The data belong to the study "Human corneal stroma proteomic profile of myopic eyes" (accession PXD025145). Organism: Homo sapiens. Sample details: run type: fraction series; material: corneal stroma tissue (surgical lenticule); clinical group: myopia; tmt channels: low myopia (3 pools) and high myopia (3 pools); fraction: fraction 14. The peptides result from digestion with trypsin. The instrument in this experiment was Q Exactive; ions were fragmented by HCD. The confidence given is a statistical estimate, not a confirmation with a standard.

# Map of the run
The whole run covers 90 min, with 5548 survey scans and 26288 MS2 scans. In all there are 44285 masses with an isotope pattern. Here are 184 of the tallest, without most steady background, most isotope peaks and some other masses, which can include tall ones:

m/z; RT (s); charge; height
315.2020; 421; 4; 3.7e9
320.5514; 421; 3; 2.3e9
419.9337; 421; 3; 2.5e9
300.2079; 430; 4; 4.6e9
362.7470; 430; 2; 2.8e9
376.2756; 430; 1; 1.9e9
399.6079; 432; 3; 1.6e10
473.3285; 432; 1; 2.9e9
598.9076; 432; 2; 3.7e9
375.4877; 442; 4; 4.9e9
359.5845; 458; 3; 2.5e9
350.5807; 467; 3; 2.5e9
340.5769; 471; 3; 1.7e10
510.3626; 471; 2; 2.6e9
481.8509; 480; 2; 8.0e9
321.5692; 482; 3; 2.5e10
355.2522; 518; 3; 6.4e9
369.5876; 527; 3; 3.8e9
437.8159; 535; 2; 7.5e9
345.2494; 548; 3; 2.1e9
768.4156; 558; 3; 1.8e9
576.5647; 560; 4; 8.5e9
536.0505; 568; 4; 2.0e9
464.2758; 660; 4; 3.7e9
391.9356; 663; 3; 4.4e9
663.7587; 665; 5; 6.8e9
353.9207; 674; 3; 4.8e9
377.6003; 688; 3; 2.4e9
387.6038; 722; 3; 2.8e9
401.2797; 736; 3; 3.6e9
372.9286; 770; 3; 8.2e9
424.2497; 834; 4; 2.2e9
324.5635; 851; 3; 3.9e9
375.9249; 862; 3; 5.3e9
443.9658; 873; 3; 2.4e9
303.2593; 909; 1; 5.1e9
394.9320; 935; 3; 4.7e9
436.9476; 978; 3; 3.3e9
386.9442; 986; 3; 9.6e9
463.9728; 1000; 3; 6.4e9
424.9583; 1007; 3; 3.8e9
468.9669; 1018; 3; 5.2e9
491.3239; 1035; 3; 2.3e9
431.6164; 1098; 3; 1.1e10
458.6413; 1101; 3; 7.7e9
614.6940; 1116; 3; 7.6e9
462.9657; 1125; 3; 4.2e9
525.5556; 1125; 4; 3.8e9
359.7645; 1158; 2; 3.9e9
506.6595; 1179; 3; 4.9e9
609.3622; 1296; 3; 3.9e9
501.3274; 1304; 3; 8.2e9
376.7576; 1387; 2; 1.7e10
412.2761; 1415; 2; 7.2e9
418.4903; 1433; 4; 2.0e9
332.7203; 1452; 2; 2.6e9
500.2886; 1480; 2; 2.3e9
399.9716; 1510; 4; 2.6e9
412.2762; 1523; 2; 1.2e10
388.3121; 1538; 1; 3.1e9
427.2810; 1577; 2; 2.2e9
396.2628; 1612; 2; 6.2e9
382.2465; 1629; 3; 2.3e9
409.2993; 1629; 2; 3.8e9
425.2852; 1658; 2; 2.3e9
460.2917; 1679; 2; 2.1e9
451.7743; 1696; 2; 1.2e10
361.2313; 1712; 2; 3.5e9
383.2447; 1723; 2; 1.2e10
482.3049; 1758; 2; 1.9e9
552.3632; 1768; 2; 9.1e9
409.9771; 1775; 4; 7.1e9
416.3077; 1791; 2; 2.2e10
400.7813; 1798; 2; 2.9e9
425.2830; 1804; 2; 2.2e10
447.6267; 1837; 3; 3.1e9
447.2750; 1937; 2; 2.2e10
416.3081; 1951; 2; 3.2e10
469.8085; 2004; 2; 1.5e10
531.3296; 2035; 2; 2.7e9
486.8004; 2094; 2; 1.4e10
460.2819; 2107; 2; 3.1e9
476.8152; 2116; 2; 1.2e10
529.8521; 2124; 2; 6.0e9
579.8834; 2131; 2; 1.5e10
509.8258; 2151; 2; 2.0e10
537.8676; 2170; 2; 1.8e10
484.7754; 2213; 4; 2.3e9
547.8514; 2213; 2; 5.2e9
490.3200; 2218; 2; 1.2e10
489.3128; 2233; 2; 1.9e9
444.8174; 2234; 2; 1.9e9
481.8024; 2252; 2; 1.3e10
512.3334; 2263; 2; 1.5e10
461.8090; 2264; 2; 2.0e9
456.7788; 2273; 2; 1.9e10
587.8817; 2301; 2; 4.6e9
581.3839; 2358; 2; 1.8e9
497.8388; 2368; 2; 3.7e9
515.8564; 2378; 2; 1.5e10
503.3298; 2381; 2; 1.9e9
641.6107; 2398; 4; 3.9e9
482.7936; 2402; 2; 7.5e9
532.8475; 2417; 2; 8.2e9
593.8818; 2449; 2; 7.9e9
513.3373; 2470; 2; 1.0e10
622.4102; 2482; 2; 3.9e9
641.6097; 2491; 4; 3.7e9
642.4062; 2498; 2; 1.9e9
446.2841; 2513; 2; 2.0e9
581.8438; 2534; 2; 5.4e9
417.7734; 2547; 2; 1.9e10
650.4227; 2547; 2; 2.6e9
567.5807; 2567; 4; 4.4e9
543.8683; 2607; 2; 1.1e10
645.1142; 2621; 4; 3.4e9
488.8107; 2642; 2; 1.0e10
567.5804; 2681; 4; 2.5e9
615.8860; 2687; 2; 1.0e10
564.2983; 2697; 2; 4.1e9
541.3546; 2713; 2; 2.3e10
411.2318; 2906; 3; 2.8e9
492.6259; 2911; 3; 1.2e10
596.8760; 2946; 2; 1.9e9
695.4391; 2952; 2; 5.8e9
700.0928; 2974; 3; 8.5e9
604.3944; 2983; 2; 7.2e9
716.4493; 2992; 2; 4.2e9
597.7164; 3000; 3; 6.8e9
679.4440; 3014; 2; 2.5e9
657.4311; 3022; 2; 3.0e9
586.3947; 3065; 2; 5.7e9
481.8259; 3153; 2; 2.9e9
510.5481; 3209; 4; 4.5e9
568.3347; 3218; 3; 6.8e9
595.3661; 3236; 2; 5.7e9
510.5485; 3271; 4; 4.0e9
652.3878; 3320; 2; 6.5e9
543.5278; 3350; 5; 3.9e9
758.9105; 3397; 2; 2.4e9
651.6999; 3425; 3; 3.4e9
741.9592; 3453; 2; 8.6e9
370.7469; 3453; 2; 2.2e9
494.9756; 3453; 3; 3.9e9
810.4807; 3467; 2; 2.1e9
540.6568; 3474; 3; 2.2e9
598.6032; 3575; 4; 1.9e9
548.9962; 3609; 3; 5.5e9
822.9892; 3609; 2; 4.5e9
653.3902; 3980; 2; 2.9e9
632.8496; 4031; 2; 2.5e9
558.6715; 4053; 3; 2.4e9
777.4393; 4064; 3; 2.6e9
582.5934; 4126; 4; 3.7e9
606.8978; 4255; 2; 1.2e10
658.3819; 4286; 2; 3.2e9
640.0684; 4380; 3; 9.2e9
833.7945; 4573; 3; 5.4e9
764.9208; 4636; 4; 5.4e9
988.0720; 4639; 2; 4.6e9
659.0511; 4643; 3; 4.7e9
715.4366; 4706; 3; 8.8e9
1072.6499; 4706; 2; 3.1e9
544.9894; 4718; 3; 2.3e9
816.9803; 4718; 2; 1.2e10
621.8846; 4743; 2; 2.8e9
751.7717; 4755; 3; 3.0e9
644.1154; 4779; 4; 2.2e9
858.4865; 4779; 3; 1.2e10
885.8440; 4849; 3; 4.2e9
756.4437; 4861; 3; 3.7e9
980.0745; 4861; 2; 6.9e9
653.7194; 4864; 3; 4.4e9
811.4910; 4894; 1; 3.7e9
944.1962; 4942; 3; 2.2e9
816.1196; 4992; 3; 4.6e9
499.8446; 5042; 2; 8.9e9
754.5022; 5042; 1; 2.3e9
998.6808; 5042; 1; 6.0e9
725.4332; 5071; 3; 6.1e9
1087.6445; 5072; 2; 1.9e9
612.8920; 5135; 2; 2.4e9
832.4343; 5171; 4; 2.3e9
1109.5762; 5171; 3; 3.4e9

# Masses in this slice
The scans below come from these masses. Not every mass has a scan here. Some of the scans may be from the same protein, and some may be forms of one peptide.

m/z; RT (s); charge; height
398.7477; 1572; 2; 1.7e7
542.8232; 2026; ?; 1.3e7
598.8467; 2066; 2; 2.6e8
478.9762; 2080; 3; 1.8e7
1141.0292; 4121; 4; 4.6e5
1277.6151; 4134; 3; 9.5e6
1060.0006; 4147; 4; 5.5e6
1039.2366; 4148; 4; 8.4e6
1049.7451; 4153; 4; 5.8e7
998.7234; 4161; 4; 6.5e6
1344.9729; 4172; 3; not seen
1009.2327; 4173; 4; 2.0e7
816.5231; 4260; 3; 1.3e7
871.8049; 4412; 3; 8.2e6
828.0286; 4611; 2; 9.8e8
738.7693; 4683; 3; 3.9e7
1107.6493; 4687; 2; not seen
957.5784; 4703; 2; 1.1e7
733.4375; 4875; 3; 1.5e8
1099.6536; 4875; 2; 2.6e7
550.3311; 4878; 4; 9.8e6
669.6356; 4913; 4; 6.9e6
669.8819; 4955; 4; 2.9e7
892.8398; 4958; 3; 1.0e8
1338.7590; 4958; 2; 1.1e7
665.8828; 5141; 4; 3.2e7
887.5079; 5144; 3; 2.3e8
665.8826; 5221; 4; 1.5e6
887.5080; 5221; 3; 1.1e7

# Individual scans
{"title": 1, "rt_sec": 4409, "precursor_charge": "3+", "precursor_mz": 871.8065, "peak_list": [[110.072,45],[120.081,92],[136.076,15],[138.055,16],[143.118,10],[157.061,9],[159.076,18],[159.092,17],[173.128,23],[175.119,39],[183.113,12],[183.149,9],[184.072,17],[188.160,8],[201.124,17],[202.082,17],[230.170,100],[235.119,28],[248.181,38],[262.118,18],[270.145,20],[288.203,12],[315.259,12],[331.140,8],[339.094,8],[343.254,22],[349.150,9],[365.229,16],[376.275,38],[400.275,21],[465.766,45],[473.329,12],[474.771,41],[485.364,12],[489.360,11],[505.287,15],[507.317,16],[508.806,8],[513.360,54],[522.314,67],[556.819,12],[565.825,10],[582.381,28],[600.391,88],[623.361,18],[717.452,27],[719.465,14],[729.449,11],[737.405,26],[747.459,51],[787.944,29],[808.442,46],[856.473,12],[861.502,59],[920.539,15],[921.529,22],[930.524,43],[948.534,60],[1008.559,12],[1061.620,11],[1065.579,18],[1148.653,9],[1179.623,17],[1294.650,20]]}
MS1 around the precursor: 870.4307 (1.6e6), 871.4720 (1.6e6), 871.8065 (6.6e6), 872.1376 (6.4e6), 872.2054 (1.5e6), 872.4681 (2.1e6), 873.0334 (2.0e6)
Ion assignments: 175.119 y1; 288.203 y2; 522.314 y4; 623.361 y5; 737.405 y6; 808.442 y7; 921.529 y8; 1008.559 y9; 1065.579 y10; 1179.623 y11; 1294.650 y12; 343.254 b1; 400.275 b2; 513.360 b3; 600.391 b4; 747.459 b5; 861.502 b6; 948.534 b7; 1061.620 b8; 1148.653 b9; 505.287 y4-NH3; 582.381 b4-H2O; 729.449 b5-H2O; 930.524 b7-H2O; 315.259 a1; 485.364 a3; 719.465 a5; 920.539 a7; 159.076 int. SA; 173.128 int. LS-CO; 183.113 int. LS-H2O; 184.072 int. NS-H2O; 201.124 int. LS; 202.082 int. NS; 235.119 int. PH; 262.118 int. FN; 331.140 int. SFN-H2O; 349.150 int. SFN; 110.072 immonium H; 120.081 immonium F; 230.170 cleaved tag
Match: (+229.16)-LGLSFNSISAVDNGSLANTPHLR as its M+1 isotope (very strong)

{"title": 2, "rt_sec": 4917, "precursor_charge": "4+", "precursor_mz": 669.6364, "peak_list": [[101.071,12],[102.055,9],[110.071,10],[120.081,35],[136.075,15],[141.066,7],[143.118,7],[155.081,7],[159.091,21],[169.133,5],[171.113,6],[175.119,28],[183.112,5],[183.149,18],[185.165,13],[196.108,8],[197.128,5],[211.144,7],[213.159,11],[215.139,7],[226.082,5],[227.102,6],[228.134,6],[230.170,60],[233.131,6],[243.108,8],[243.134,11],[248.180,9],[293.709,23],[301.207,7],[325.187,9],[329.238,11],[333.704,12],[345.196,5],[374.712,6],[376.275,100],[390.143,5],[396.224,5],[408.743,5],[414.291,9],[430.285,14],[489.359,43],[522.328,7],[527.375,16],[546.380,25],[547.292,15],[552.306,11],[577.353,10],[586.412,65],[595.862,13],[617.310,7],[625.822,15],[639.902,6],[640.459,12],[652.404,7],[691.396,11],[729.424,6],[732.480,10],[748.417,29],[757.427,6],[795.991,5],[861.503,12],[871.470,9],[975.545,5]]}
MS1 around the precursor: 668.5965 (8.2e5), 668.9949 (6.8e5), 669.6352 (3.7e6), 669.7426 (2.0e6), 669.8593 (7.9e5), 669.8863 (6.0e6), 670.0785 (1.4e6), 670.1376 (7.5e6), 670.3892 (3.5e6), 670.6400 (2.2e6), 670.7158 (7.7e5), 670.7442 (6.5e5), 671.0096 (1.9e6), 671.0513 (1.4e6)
Ion assignments: 376.275 y1; 489.359 y2; 586.412 y3; 293.709 y3^2; 329.238 b1; 430.285 b2; 577.353 b3; 691.396 b4; 748.417 b5; 861.503 b6; 975.545 b7; 325.187 int. NPL; 390.143 int. NQM(+15.99); 101.071 immonium Q; 102.055 immonium E; 120.081 immonium F; 230.170 cleaved tag
Match: (+229.16)-VTFNGLNQM(+15.99)IVIELGTNPLK(+229.16) (very strong)

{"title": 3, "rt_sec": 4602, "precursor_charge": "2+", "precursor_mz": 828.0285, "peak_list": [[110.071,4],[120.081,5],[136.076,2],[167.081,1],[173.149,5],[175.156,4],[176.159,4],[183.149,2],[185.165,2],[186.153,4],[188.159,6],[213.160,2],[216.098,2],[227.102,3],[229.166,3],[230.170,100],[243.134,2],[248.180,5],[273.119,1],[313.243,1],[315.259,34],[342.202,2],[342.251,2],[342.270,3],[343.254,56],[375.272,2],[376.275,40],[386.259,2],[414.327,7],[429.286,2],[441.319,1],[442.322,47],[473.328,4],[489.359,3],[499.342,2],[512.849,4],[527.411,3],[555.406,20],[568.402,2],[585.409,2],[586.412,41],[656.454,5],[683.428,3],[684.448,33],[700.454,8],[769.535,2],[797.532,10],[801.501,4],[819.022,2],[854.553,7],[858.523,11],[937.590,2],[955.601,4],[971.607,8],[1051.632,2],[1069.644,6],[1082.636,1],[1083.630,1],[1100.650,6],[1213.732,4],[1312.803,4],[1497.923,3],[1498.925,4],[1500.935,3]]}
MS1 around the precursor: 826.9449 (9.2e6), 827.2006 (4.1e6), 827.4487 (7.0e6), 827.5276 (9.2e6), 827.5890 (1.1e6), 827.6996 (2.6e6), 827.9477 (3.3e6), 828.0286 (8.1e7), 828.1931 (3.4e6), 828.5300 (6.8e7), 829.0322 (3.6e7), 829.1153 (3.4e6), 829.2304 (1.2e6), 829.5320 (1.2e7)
Compared with scan 2, the neutral mass is about 1020.47 Da lighter. The peaks in common include scan 2's y1, y2 and y3.
Ion assignments: 376.275 y1; 489.359 y2; 586.412 y3; 700.454 y4; 801.501 y5; 858.523 y6; 971.607 y7; 1100.650 y8; 1213.732 y9; 1312.803 y10; 343.254 b1; 442.322 b2; 555.406 b3; 684.448 b4; 797.532 b5; 854.553 b6; 955.601 b7; 1069.644 b8; 568.402 y3-H2O; 683.428 y4-NH3; 1082.636 y8-H2O; 1083.630 y8-NH3; 937.590 b7-H2O; 1051.632 b8-H2O; 315.259 a1; 414.327 a2; 527.411 a3; 656.454 a4; 769.535 a5; 819.022 precursor-H2O^2; 185.165 int. VI-CO; 213.160 int. VI; 216.098 int. TN; 243.134 int. IE; 273.119 int. GTN; 342.202 int. VIE; 230.170 cleaved tag
Match: (+229.16)-IVIELGTNPLK(+229.16) (very strong)

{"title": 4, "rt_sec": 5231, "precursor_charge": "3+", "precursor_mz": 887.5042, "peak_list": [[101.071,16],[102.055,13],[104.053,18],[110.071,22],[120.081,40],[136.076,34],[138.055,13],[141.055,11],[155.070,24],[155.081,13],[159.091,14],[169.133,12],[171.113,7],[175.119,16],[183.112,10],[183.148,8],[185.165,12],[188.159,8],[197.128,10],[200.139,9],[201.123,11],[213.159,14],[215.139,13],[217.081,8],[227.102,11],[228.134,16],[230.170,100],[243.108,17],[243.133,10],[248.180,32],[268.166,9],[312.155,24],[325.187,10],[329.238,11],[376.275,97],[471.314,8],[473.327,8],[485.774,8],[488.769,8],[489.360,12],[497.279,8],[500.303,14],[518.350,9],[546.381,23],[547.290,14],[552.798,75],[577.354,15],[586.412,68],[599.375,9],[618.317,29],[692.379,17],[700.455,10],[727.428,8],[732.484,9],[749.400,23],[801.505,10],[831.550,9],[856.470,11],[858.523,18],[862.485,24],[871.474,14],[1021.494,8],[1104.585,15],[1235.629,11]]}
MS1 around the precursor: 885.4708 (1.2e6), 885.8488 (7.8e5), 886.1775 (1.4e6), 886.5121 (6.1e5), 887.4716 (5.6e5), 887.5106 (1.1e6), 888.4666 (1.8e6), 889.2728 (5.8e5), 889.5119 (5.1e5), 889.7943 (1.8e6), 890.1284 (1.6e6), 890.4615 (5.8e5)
Compared with scan 2, this peptide measures about 15.03 Da lighter. Shared peaks include scan 2's b1, b3, y1, y2 and y3.
Ion assignments: 376.275 y1; 489.360 y2; 586.412 y3; 700.455 y4; 801.505 y5; 858.523 y6; 329.238 b1; 577.354 b3; 692.379 b4; 749.400 b5; 862.485 b6; 1104.585 b8; 1235.629 b9; 325.187 int. NPL; 101.071 immonium Q; 102.055 immonium E; 104.053 immonium M; 120.081 immonium F; 230.170 cleaved tag
Match: (+229.16)-VTFN(+0.98)GLNQMIVIELGTNPLK(+229.16) (very strong)

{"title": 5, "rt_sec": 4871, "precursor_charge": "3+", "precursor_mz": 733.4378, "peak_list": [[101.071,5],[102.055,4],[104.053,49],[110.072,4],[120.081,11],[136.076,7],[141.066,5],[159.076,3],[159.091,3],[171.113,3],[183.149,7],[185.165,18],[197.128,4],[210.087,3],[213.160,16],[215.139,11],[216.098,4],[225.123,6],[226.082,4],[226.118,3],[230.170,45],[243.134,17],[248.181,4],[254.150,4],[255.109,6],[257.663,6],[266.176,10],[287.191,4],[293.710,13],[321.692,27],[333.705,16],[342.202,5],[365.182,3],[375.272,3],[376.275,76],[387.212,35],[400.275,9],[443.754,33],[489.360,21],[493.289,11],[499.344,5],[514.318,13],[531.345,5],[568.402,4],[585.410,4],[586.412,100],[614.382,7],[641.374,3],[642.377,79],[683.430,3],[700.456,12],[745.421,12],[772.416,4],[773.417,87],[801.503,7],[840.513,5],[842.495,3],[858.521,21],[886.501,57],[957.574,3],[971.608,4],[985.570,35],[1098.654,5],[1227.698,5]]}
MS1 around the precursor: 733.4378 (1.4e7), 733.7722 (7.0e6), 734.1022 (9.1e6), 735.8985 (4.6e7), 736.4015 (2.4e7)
Against scan 3, this peptide measures about 543.25 Da heavier. The peaks in common include that scan's y1, y2, y3, y4, y5, y6 and y7. Shifted by that mass: that scan's b1 to 886.501 (b6 here), b2 to 985.570 (b7 here), b3 to 1098.654 (b8 here), b4 to 1227.698 (b9 here).
Ion assignments: 376.275 y1; 489.360 y2; 586.412 y3; 293.710 y3^2; 700.456 y4; 801.503 y5; 858.521 y6; 971.608 y7; 287.191 b1; 400.275 b2; 514.318 b3; 642.377 b4; 773.417 b5; 886.501 b6; 985.570 b7; 1098.654 b8; 1227.698 b9; 568.402 y3-H2O; 683.430 y4-NH3; 840.513 y6-H2O; 614.382 a4; 745.421 a5; 957.574 a7; 141.066 int. GT-H2O; 159.076 int. GT; 171.113 int. LG; 185.165 int. IV-CO; 213.160 int. IV; 215.139 int. IE-CO; 216.098 int. TN; 225.123 int. IE-H2O; 243.134 int. IE; 342.202 int. VIE; 101.071 immonium Q; 102.055 immonium E; 104.053 immonium M; 230.170 cleaved tag
Match: (+229.16)-GLNQMIVIELGTNPLK(+229.16) (very strong)

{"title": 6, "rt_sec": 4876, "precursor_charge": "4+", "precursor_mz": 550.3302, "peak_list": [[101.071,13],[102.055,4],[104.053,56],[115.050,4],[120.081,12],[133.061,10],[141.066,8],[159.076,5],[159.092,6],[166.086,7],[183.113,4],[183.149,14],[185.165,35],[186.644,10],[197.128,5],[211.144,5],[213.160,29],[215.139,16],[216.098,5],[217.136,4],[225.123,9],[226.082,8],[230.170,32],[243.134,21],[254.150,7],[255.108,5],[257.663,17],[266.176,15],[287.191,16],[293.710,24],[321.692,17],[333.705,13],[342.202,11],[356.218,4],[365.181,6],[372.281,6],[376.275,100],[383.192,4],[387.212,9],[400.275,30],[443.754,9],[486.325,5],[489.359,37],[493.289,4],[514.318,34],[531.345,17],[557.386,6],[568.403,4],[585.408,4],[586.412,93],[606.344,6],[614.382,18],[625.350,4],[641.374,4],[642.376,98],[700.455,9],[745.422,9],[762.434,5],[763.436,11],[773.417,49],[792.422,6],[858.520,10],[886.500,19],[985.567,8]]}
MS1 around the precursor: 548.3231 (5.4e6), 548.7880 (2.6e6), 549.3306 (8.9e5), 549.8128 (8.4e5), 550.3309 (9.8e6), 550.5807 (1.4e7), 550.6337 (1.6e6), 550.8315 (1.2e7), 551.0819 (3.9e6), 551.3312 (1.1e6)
The same neutral mass as scan 5, in a different charge state and at about the same time. Recurring here: that scan's b6, b7, y1, y2, y3, y3^2, y4 and y6.
Ion assignments: 376.275 y1; 489.359 y2; 586.412 y3; 293.710 y3^2; 700.455 y4; 858.520 y6; 287.191 b1; 400.275 b2; 514.318 b3; 642.376 b4; 773.417 b5; 886.500 b6; 985.567 b7; 568.403 y3-H2O; 625.350 b4-NH3; 372.281 a2; 486.325 a3; 614.382 a4; 745.422 a5; 141.066 int. GT-H2O; 159.076 int. GT; 183.149 int. PL-CO; 185.165 int. IV-CO; 211.144 int. PL; 213.160 int. IV; 215.139 int. IE-CO; 216.098 int. TN; 225.123 int. IE-H2O; 243.134 int. IE; 342.202 int. VIE; 356.218 int. IEL; 101.071 immonium Q; 102.055 immonium E; 104.053 immonium M; 230.170 cleaved tag
Match: (+229.16)-GLNQMIVIELGTNPLK(+229.16) (very strong)

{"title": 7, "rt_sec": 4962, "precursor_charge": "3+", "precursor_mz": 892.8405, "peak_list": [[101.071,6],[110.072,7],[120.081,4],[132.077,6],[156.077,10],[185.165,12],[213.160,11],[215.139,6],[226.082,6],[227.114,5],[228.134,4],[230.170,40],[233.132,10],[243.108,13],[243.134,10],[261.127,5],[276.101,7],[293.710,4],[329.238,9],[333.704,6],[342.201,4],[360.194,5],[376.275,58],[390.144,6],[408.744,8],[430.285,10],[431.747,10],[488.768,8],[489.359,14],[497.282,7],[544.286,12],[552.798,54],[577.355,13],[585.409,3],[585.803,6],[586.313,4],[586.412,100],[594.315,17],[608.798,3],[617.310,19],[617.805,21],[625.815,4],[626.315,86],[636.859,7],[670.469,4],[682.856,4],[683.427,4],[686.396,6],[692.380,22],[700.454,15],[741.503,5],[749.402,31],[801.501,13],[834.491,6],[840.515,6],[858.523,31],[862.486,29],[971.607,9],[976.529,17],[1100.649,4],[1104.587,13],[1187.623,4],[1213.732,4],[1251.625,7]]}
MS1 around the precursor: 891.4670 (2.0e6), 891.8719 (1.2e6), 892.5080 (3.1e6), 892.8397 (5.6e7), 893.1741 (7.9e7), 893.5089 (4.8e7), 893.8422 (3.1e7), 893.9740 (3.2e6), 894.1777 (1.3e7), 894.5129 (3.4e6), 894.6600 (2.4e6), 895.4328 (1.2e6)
Compared with scan 2, the neutral mass is about 0.98 Da heavier. The peaks in common include that scan's b1, b2, b3, y1, y2, y3 and y3^2. Shifted by that mass: that scan's b4 to 692.380, b5 to 749.402, b6 to 862.486, b7 to 976.529.
Ion assignments: 376.275 y1; 489.359 y2; 586.412 y3; 293.710 y3^2; 700.454 y4; 801.501 y5; 858.523 y6; 971.607 y7; 1100.649 y8; 1213.732 y9; 329.238 b1; 430.285 b2; 577.355 b3; 692.380 b4; 749.402 b5; 862.486 b6; 976.529 b7; 1104.587 b8; 1251.625 b9; 683.427 y4-NH3; 840.515 y6-H2O; 1187.623 b9-CH4SO; 834.491 a6; 185.165 int. IV-CO; 213.160 int. IV; 215.139 int. IE-CO; 228.134 int. LN; 233.132 int. M(+15.99)I-CO; 243.108 int. NQ; 243.134 int. IE; 261.127 int. M(+15.99)I; 276.101 int. QM(+15.99); 342.201 int. VIE; 360.194 int. M(+15.99)IV; 390.144 int. NQM(+15.99); 101.071 immonium Q; 120.081 immonium F; 230.170 cleaved tag
Match: (+229.16)-VTFN(+0.98)GLNQM(+15.99)IVIELGTNPLK(+229.16) (very strong)

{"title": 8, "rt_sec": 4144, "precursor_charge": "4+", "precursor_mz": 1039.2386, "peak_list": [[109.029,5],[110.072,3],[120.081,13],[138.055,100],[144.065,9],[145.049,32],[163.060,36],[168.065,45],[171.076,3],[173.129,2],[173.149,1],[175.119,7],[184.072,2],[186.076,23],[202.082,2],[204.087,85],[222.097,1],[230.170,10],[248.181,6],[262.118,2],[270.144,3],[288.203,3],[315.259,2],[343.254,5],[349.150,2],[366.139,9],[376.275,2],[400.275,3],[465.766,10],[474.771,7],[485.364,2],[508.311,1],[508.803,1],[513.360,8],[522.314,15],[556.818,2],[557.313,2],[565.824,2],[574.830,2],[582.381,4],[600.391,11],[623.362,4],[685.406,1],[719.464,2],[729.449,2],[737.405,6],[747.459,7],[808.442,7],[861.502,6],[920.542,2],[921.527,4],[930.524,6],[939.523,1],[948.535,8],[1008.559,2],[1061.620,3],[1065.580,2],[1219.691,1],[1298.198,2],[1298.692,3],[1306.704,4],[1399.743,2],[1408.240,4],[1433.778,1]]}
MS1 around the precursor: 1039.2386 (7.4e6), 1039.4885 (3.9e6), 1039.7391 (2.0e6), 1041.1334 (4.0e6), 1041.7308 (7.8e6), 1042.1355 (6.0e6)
Ion assignments: 175.119 y1; 288.203 y2; 522.314 y4; 623.362 y5; 737.405 y6; 808.442 y7; 921.527 y8; 1008.559 y9; 1065.580 y10; 343.254 b1; 400.275 b2; 513.360 b3; 600.391 b4; 747.459 b5; 861.502 b6; 948.535 b7; 1061.620 b8; 1219.691 b10; 1433.778 b12; 582.381 b4-H2O; 729.449 b5-H2O; 930.524 b7-H2O; 315.259 a1; 485.364 a3; 719.464 a5; 920.542 a7; 138.055 ox HexNAc fragment; 144.065 ox HexNAc fragment; 168.065 ox HexNAc-2H2O; 186.076 ox HexNAc-H2O; 204.087 ox HexNAc; 366.139 ox HexHexNAc; 1306.704 Y0^2; 1408.240 Y1^2; 184.072 int. NS-H2O; 202.082 int. NS; 262.118 int. FN; 349.150 int. SFN; 110.072 immonium H; 120.081 immonium F; 230.170 cleaved tag
Match: (+229.16)-LGLSFNSISAVDN(+1540.53)GSLANTPHLR as its M+1 isotope (strong)

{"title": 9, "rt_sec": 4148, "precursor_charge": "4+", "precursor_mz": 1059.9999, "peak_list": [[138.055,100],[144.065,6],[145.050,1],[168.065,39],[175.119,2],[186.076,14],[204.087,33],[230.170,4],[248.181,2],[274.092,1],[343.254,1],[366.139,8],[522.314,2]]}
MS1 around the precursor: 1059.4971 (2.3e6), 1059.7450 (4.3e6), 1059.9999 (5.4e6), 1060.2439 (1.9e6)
Ion assignments: no ion series assigned
Match: no reliable match

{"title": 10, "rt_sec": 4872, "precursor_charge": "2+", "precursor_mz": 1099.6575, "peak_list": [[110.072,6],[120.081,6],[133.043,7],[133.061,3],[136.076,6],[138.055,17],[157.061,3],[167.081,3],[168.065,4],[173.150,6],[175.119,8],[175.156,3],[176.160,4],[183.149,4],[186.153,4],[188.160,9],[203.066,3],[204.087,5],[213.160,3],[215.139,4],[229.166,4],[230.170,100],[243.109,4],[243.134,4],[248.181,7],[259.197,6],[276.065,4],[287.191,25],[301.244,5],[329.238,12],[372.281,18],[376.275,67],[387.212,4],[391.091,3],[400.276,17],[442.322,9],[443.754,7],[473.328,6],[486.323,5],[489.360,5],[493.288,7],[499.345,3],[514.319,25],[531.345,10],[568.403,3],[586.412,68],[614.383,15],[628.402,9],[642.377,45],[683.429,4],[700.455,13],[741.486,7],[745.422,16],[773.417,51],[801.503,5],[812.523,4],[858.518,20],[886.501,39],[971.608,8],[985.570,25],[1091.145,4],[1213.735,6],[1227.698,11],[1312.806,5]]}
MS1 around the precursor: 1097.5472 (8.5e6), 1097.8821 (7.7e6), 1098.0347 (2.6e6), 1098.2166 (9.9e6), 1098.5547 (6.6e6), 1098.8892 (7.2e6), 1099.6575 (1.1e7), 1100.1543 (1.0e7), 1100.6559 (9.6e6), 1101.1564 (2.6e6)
Same neutral mass as scan 6, at another charge and at about the same time. The peaks in common include that scan's b5, b6, b7, y1, y2, y3, y4 and y6.
Ion assignments: 376.275 y1; 489.360 y2; 586.412 y3; 700.455 y4; 801.503 y5; 858.518 y6; 971.608 y7; 1213.735 y9; 1312.806 y10; 287.191 b1; 400.276 b2; 514.319 b3; 642.377 b4; 773.417 b5; 886.501 b6; 985.570 b7; 1227.698 b9; 568.403 y3-H2O; 683.429 y4-NH3; 259.197 a1; 372.281 a2; 486.323 a3; 614.383 a4; 745.422 a5; 1091.145 precursor-NH3^2; 213.160 int. IV; 215.139 int. IE-CO; 243.109 int. NQ; 243.134 int. IE; 230.170 cleaved tag
Match: (+229.16)-GLNQMIVIELGTNPLK(+229.16) (very strong)

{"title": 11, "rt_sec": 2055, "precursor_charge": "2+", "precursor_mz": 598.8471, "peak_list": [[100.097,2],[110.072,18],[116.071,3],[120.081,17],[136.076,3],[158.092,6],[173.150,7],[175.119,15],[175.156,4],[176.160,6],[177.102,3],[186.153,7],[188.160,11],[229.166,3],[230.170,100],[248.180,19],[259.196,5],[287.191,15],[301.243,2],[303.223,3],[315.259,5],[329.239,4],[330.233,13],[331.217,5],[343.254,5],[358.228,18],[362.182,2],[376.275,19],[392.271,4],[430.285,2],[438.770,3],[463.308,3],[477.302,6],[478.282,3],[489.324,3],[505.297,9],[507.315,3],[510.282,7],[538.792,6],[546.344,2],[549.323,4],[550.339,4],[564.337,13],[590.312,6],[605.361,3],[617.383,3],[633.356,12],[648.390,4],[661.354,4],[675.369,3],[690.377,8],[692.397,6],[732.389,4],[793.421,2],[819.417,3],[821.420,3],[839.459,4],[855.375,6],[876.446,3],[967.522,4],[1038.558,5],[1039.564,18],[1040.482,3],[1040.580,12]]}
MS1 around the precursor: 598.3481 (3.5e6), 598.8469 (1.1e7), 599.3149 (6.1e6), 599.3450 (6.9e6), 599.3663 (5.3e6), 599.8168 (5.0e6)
Ion assignments: 376.275 y1; 507.315 y2; 564.337 y3; 692.397 y4; 839.459 y5; 287.191 b1; 358.228 b2; 505.297 b3; 633.356 b4; 690.377 b5; 821.420 b6; 675.369 y4-NH3; 259.196 a1; 330.233 a2; 477.302 a3; 605.361 a4; 793.421 a6; 120.081 immonium F; 230.170 cleaved tag
Match: (+229.16)-GAFQGMK(+229.16) (very strong)

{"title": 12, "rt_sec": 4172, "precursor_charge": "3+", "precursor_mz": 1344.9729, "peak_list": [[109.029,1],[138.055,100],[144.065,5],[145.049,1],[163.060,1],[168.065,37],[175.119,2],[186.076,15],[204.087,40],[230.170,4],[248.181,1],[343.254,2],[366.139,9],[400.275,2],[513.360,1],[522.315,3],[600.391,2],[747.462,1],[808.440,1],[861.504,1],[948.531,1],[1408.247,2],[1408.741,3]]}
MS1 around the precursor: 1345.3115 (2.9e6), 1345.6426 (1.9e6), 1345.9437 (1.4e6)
Ion assignments: no ion series assigned
Match: no confident match

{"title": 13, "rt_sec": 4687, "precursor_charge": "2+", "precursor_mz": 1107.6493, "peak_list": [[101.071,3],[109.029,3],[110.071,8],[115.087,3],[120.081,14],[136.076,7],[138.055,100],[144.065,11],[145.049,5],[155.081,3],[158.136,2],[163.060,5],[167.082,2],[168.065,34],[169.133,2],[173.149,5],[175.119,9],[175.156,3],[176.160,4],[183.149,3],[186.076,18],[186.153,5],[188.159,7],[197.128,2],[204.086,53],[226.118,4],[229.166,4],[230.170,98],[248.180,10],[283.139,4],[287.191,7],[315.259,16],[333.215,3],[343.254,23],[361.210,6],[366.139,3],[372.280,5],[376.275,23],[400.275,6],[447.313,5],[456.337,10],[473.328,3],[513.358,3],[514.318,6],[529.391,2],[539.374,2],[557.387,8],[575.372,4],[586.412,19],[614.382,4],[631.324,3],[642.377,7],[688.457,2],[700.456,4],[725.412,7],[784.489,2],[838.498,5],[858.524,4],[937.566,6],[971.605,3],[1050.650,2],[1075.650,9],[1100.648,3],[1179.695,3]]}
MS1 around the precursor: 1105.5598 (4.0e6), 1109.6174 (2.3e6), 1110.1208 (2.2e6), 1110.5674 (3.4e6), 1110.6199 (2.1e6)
Compared with scan 10, this peptide measures about 15.98 Da heavier. Shared peaks include scan 10's b2, b3, b4, y1, y3, y4, y6 and y7.
Ion assignments: 376.275 y1; 586.412 y3; 700.456 y4; 858.524 y6; 971.605 y7; 1100.648 y8; 287.191 b1; 400.275 b2; 514.318 b3; 642.377 b4; 725.412 b5-CH4SO; 838.498 b6-CH4SO; 937.566 b7-CH4SO; 1050.650 b8-CH4SO; 1179.695 b9-CH4SO; 372.280 a2; 614.382 a4; 1075.650 precursor-CH4SO^2; 101.071 immonium Q; 230.170 cleaved tag
Match: (+229.16)-GLNQM(+15.99)IVIELGTNPLK(+229.16) (strong)

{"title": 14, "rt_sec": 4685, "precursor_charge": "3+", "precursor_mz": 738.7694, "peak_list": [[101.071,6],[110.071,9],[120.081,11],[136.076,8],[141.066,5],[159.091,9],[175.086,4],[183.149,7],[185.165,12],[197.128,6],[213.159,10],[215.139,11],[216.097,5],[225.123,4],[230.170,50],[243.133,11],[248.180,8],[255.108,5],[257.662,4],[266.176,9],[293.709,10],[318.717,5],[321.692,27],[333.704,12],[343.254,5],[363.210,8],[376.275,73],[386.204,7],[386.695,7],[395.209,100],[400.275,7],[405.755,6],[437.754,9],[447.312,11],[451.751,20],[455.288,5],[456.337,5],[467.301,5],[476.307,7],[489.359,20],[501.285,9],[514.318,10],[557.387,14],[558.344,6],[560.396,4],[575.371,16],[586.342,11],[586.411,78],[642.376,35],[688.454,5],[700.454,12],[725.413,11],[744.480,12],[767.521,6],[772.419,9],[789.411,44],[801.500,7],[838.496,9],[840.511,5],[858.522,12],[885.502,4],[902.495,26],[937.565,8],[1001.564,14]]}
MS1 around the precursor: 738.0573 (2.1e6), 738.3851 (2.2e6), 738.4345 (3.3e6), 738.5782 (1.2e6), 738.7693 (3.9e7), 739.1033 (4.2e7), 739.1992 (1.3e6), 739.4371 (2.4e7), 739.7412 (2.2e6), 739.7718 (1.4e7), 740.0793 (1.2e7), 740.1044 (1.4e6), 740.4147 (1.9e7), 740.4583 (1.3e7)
The same neutral mass as scan 13, in a different charge state and at about the same time. The peaks in common include scan 13's b2, b3, b4, y1, y3, y4 and y6.
Ion assignments: 376.275 y1; 489.359 y2; 586.411 y3; 293.709 y3^2; 700.454 y4; 801.500 y5; 858.522 y6; 400.275 b2; 514.318 b3; 642.376 b4; 789.411 b5; 902.495 b6; 1001.564 b7; 840.511 y6-H2O; 725.413 b5-CH4SO; 838.496 b6-CH4SO; 937.565 b7-CH4SO; 386.204 int. LGTN; 455.288 int. IVIE; 101.071 immonium Q; 230.170 cleaved tag
Match: (+229.16)-GLNQM(+15.99)IVIELGTNPLK(+229.16) (very strong)

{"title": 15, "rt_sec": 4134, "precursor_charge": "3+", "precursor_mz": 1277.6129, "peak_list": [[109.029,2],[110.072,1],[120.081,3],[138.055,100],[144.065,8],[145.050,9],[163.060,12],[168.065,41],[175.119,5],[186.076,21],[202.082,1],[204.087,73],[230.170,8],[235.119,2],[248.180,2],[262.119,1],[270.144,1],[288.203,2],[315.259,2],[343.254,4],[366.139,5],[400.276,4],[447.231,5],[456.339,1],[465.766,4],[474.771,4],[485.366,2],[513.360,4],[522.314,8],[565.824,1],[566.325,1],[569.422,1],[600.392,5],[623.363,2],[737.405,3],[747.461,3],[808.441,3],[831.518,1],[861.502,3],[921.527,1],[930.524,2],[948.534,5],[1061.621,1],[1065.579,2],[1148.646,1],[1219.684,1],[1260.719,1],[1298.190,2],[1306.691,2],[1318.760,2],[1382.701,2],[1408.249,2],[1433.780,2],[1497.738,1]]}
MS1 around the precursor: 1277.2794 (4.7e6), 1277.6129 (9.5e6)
Ion assignments: 175.119 y1; 288.203 y2; 522.314 y4; 623.363 y5; 737.405 y6; 808.441 y7; 921.527 y8; 1065.579 y10; 343.254 b1; 400.276 b2; 513.360 b3; 600.392 b4; 747.461 b5; 861.502 b6; 948.534 b7; 1061.621 b8; 1148.646 b9; 1219.684 b10; 1318.760 b11; 1433.780 b12; 930.524 b7-H2O; 315.259 a1; 485.366 a3; 138.055 ox HexNAc fragment; 144.065 ox HexNAc fragment; 168.065 ox HexNAc-2H2O; 186.076 ox HexNAc-H2O; 204.087 ox HexNAc; 366.139 ox HexHexNAc; 1306.691 Y0^2; 1408.249 Y1^2; 202.082 int. NS; 235.119 int. PH; 262.119 int. FN; 110.072 immonium H; 120.081 immonium F; 230.170 cleaved tag
Match: (+229.16)-LGLSFNSISAVDN(+1216.42)GSLANTPHLR as its M+2 isotope (strong)

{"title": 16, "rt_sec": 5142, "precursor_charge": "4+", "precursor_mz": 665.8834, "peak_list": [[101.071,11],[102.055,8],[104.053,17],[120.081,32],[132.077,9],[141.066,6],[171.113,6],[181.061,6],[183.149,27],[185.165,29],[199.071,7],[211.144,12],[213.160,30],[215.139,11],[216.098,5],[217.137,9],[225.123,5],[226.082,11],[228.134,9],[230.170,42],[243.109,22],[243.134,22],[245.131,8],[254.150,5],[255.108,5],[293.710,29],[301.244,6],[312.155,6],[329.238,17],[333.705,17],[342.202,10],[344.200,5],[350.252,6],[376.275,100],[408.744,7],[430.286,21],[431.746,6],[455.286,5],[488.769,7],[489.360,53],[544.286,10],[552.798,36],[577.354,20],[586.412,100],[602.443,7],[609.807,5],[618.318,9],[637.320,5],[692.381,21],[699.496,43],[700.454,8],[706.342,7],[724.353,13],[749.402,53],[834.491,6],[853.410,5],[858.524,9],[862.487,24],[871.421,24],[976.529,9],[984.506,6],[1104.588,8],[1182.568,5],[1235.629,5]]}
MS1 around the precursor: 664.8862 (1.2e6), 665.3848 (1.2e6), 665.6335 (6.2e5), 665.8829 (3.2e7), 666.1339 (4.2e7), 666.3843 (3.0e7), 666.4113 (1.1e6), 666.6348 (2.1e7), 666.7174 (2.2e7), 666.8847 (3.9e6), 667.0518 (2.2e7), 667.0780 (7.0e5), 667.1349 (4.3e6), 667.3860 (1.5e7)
The same neutral mass as scan 4, at another charge. Recurring here: scan 4's b6, b8, b9, y1, y2, y3, y4 and y6.
Ion assignments: 376.275 y1; 489.360 y2; 586.412 y3; 293.710 y3^2; 700.454 y4; 858.524 y6; 329.238 b1; 430.286 b2; 577.354 b3; 692.381 b4; 749.402 b5; 862.487 b6; 976.529 b7; 1104.588 b8; 1235.629 b9; 834.491 y13-NH3^2; 301.244 a1; 171.113 int. GL; 183.149 int. PL-CO; 185.165 int. IV-CO; 211.144 int. PL; 213.160 int. IV; 215.139 int. IE-CO; 216.098 int. TN; 217.137 int. MI-CO; 225.123 int. IE-H2O; 228.134 int. LN; 243.109 int. NQ; 243.134 int. IE; 245.131 int. MI; 342.202 int. VIE; 344.200 int. MIV; 455.286 int. IVIE; 101.071 immonium Q; 102.055 immonium E; 104.053 immonium M; 120.081 immonium F; 230.170 cleaved tag
Match: (+229.16)-VTFN(+0.98)GLNQMIVIELGTNPLK(+229.16) (very strong)

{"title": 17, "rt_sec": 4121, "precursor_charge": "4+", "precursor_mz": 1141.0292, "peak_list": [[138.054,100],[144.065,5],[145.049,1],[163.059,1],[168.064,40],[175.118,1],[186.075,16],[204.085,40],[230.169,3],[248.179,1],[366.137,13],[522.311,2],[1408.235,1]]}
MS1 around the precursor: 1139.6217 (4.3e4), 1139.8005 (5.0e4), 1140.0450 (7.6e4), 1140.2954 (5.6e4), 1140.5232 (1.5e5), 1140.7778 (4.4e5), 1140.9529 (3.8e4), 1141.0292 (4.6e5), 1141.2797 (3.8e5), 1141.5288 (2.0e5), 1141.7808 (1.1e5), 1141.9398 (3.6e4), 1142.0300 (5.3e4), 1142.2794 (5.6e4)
Ion assignments: no ion series assigned
Match: no peptide assigned

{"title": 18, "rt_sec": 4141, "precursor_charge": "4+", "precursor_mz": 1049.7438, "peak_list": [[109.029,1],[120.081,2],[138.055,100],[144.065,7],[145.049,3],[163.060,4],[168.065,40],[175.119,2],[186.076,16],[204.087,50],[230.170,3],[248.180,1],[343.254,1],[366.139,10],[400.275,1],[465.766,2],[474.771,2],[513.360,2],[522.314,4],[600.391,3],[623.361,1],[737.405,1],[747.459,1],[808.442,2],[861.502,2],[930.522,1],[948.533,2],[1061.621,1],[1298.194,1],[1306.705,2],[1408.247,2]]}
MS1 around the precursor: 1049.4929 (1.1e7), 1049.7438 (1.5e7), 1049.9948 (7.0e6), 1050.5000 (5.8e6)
Ion assignments: 175.119 y1; 522.314 y4; 623.361 y5; 737.405 y6; 808.442 y7; 343.254 b1; 400.275 b2; 513.360 b3; 600.391 b4; 747.459 b5; 861.502 b6; 948.533 b7; 1061.621 b8; 930.522 b7-H2O; 138.055 ox HexNAc fragment; 144.065 ox HexNAc fragment; 168.065 ox HexNAc-2H2O; 186.076 ox HexNAc-H2O; 204.087 ox HexNAc; 366.139 ox HexHexNAc; 1306.705 Y0^2; 1408.247 Y1^2; 120.081 immonium F; 230.170 cleaved tag
Match: (+229.16)-LGLSFNSISAVDN(+1581.56)GSLANTPHLR as its M+2 isotope (strong)

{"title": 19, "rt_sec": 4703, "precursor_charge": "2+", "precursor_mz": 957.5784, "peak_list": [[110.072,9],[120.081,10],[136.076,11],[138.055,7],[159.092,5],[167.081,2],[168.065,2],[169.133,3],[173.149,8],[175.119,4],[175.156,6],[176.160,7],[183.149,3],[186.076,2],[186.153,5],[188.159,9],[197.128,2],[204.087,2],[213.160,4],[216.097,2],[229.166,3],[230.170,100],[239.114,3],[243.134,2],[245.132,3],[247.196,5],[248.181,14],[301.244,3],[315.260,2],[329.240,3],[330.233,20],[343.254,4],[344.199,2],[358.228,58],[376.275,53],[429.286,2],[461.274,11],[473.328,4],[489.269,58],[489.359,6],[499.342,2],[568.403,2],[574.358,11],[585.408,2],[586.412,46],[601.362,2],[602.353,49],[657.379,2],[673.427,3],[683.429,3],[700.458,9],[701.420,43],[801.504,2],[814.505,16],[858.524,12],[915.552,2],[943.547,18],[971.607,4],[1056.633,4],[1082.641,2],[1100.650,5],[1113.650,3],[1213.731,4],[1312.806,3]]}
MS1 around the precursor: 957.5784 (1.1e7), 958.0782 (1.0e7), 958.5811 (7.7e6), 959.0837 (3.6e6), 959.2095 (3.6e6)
Against scan 3, this peptide measures about 259.10 Da heavier. The peaks in common include scan 3's y3, y4, y5, y6, y7, y8, y9 and y10. Moved by the same mass: that scan's b1 to 602.353 (b3 here), b2 to 701.420 (b4 here), b3 to 814.505 (b5 here), b4 to 943.547 (b6 here), b5 to 1056.633 (b7 here).
Ion assignments: 376.275 y1; 489.359 y2; 586.412 y3; 700.458 y4; 801.504 y5; 858.524 y6; 971.607 y7; 1100.650 y8; 1213.731 y9; 1312.806 y10; 358.228 b1; 489.269 b2; 602.353 b3; 701.420 b4; 814.505 b5; 943.547 b6; 1056.633 b7; 1113.650 b8; 568.403 y3-H2O; 683.429 y4-NH3; 1082.641 y8-H2O; 330.233 a1; 461.274 a2; 574.358 a3; 673.427 a4; 915.552 a6; 213.160 int. IV; 216.097 int. TN; 243.134 int. IE; 245.132 int. MI; 344.199 int. MIV; 230.170 cleaved tag
Match: (+229.16)-QMIVIELGTNPLK(+229.16) (very strong)

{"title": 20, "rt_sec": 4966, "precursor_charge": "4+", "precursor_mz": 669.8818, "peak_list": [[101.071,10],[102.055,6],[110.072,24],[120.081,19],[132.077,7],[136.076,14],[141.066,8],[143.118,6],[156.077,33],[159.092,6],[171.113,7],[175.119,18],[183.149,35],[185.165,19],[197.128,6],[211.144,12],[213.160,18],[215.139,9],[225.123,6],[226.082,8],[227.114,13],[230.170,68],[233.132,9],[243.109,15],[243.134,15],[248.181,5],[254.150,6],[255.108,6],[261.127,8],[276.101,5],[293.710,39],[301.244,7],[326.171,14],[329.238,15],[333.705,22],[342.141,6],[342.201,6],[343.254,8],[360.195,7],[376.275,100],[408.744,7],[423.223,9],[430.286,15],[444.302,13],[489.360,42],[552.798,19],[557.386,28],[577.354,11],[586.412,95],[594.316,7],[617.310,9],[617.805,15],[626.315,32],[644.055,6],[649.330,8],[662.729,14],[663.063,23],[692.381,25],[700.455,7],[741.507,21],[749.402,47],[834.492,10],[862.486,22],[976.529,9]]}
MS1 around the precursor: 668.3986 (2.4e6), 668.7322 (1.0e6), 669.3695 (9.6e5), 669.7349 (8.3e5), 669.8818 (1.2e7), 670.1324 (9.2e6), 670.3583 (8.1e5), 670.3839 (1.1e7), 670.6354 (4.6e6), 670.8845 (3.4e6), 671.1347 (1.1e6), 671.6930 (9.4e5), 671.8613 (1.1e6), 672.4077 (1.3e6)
Same neutral mass as scan 7, in a different charge state and at about the same time. Shared peaks include scan 7's b5, b6, b7, y1, y2, y3, y3^2 and y4.
Ion assignments: 376.275 y1; 489.360 y2; 586.412 y3; 293.710 y3^2; 700.455 y4; 329.238 b1; 430.286 b2; 577.354 b3; 692.381 b4; 749.402 b5; 862.486 b6; 976.529 b7; 301.244 a1; 834.492 a6; 342.201 int. VIE; 360.195 int. M(+15.99)IV; 101.071 immonium Q; 102.055 immonium E; 120.081 immonium F; 230.170 cleaved tag
Match: (+229.16)-VTFN(+0.98)GLNQM(+15.99)IVIELGTNPLK(+229.16) (very strong)

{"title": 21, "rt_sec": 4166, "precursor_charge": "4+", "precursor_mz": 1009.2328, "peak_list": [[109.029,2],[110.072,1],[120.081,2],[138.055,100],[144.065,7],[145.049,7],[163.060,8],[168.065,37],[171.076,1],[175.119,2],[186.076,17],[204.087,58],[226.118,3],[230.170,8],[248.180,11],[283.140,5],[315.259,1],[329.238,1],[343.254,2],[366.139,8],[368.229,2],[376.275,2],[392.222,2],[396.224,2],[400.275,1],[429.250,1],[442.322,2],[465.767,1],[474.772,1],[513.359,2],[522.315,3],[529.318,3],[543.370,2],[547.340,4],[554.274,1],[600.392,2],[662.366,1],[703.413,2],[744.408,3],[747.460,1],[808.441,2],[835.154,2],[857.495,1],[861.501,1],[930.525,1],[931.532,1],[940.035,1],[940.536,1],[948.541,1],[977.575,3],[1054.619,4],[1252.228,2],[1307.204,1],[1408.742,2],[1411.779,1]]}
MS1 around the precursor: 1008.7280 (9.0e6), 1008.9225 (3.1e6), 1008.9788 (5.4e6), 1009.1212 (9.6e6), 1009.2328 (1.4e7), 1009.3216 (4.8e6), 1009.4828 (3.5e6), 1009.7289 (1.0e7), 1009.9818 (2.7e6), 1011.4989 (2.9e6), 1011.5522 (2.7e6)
Ion assignments: no ion series assigned
Match: unassigned

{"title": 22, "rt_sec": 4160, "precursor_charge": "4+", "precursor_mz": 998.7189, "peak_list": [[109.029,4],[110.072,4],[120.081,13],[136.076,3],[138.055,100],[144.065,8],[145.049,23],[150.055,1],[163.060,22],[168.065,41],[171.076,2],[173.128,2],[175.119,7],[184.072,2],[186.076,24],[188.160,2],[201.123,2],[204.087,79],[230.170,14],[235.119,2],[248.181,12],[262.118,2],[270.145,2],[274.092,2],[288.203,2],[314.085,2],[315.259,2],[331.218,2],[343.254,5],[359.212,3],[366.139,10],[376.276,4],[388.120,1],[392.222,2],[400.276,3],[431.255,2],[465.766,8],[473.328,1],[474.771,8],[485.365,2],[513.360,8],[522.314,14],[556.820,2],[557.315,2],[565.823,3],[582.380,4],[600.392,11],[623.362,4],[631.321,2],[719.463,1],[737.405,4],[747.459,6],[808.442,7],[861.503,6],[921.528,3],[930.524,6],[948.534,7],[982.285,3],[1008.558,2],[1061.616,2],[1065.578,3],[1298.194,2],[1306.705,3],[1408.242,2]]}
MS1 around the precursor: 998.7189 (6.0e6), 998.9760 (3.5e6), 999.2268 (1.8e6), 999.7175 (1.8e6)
Ion assignments: 175.119 y1; 288.203 y2; 522.314 y4; 623.362 y5; 737.405 y6; 808.442 y7; 921.528 y8; 1008.558 y9; 1065.578 y10; 343.254 b1; 400.276 b2; 513.360 b3; 600.392 b4; 747.459 b5; 861.503 b6; 948.534 b7; 1061.616 b8; 582.380 b4-H2O; 930.524 b7-H2O; 315.259 a1; 485.365 a3; 719.463 a5; 138.055 ox HexNAc fragment; 144.065 ox HexNAc fragment; 168.065 ox HexNAc-2H2O; 186.076 ox HexNAc-H2O; 204.087 ox HexNAc; 366.139 ox HexHexNAc; 1306.705 Y0^2; 1408.242 Y1^2; 173.128 int. LS-CO; 201.123 int. LS; 235.119 int. PH; 262.118 int. FN; 110.072 immonium H; 120.081 immonium F; 230.170 cleaved tag
Match: (+229.16)-LGLSFNSISAVDN(+1378.48)GSLANTPHLR as its M+1 isotope (strong)

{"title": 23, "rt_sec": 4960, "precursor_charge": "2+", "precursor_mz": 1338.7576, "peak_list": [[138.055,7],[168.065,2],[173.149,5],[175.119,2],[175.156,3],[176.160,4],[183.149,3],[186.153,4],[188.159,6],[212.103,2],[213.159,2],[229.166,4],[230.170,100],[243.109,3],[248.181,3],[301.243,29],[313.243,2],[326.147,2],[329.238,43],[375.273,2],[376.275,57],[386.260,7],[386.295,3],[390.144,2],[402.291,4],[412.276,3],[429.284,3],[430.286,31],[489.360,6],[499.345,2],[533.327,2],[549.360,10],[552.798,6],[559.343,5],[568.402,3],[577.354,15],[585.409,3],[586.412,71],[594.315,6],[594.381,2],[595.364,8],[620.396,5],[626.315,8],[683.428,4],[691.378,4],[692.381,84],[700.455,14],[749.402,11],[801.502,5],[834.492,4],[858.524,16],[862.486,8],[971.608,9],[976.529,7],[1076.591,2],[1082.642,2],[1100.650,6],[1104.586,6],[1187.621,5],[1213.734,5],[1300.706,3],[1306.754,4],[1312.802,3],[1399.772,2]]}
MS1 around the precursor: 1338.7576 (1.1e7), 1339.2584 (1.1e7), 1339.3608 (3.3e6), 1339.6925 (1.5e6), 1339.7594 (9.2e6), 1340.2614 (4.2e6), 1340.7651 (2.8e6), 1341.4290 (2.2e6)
The same neutral mass as scan 7, in a different charge state and at about the same time. The peaks in common include that scan's y2, y3, y4, y5, y6, y7, y8 and y9.
Ion assignments: 376.275 y1; 489.360 y2; 586.412 y3; 700.455 y4; 801.502 y5; 858.524 y6; 971.608 y7; 1100.650 y8; 1213.734 y9; 1312.802 y10; 329.238 b1; 430.286 b2; 577.354 b3; 692.381 b4; 749.402 b5; 862.486 b6; 976.529 b7; 1104.586 b8; 568.402 y3-H2O; 683.428 y4-NH3; 1082.642 y8-H2O; 412.276 b2-H2O; 559.343 b3-H2O; 1187.621 b9-CH4SO; 1300.706 b10-CH4SO; 1399.772 b11-CH4SO; 301.243 a1; 402.291 a2; 549.360 a3; 834.492 a6; 1076.591 a8; 1306.754 precursor-CH4SO^2; 212.103 int. NP; 213.159 int. IV; 243.109 int. NQ; 390.144 int. NQM(+15.99); 230.170 cleaved tag
Match: (+229.16)-VTFN(+0.98)GLNQM(+15.99)IVIELGTNPLK(+229.16) (very strong)

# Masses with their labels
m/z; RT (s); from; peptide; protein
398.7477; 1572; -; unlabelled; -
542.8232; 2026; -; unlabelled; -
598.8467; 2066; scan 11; (+229.16)-GAFQGMK(+229.16); DCN
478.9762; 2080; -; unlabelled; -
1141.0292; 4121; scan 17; unlabelled; -
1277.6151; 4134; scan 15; (+229.16)-LGLSFNSISAVDN(+1216.42)GSLANTPHLR as its M+2 isotope; DCN
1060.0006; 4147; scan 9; unlabelled; -
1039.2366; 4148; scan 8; (+229.16)-LGLSFNSISAVDN(+1540.53)GSLANTPHLR as its M+1 isotope; DCN
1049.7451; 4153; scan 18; (+229.16)-LGLSFNSISAVDN(+1581.56)GSLANTPHLR as its M+2 isotope; DCN
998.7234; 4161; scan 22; (+229.16)-LGLSFNSISAVDN(+1378.48)GSLANTPHLR as its M+1 isotope; DCN
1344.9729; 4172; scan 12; unlabelled; -
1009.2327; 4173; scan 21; unlabelled; -
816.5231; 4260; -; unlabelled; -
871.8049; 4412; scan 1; (+229.16)-LGLSFNSISAVDNGSLANTPHLR as its M+1 isotope; DCN
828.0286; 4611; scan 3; (+229.16)-IVIELGTNPLK(+229.16); DCN
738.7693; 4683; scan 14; (+229.16)-GLNQM(+15.99)IVIELGTNPLK(+229.16); DCN
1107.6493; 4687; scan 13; (+229.16)-GLNQM(+15.99)IVIELGTNPLK(+229.16); DCN
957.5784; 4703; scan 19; (+229.16)-QMIVIELGTNPLK(+229.16); DCN
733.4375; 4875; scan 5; (+229.16)-GLNQMIVIELGTNPLK(+229.16); DCN
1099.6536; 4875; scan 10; (+229.16)-GLNQMIVIELGTNPLK(+229.16); DCN
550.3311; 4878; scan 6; (+229.16)-GLNQMIVIELGTNPLK(+229.16); DCN
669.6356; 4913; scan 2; (+229.16)-VTFNGLNQM(+15.99)IVIELGTNPLK(+229.16); DCN
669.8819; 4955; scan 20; (+229.16)-VTFN(+0.98)GLNQM(+15.99)IVIELGTNPLK(+229.16); DCN
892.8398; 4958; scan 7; (+229.16)-VTFN(+0.98)GLNQM(+15.99)IVIELGTNPLK(+229.16); DCN
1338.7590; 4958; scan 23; (+229.16)-VTFN(+0.98)GLNQM(+15.99)IVIELGTNPLK(+229.16); DCN
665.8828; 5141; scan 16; (+229.16)-VTFN(+0.98)GLNQMIVIELGTNPLK(+229.16); DCN
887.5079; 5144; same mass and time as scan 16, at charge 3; (+229.16)-VTFN(+0.98)GLNQMIVIELGTNPLK(+229.16); DCN
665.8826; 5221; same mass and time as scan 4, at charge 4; (+229.16)-VTFN(+0.98)GLNQMIVIELGTNPLK(+229.16); DCN
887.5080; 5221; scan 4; (+229.16)-VTFN(+0.98)GLNQMIVIELGTNPLK(+229.16); DCN

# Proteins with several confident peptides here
- Scans 1, 2, 3, 4, 5, 6, 7, 8, 10, 11, 13, 14, 15, 16, 18, 19, 20, 22 and 23: 6 peptides of Decorin (DCN, P07585). These scans cover residues 168-187, 194-200 and 250-272 of its 359 residues.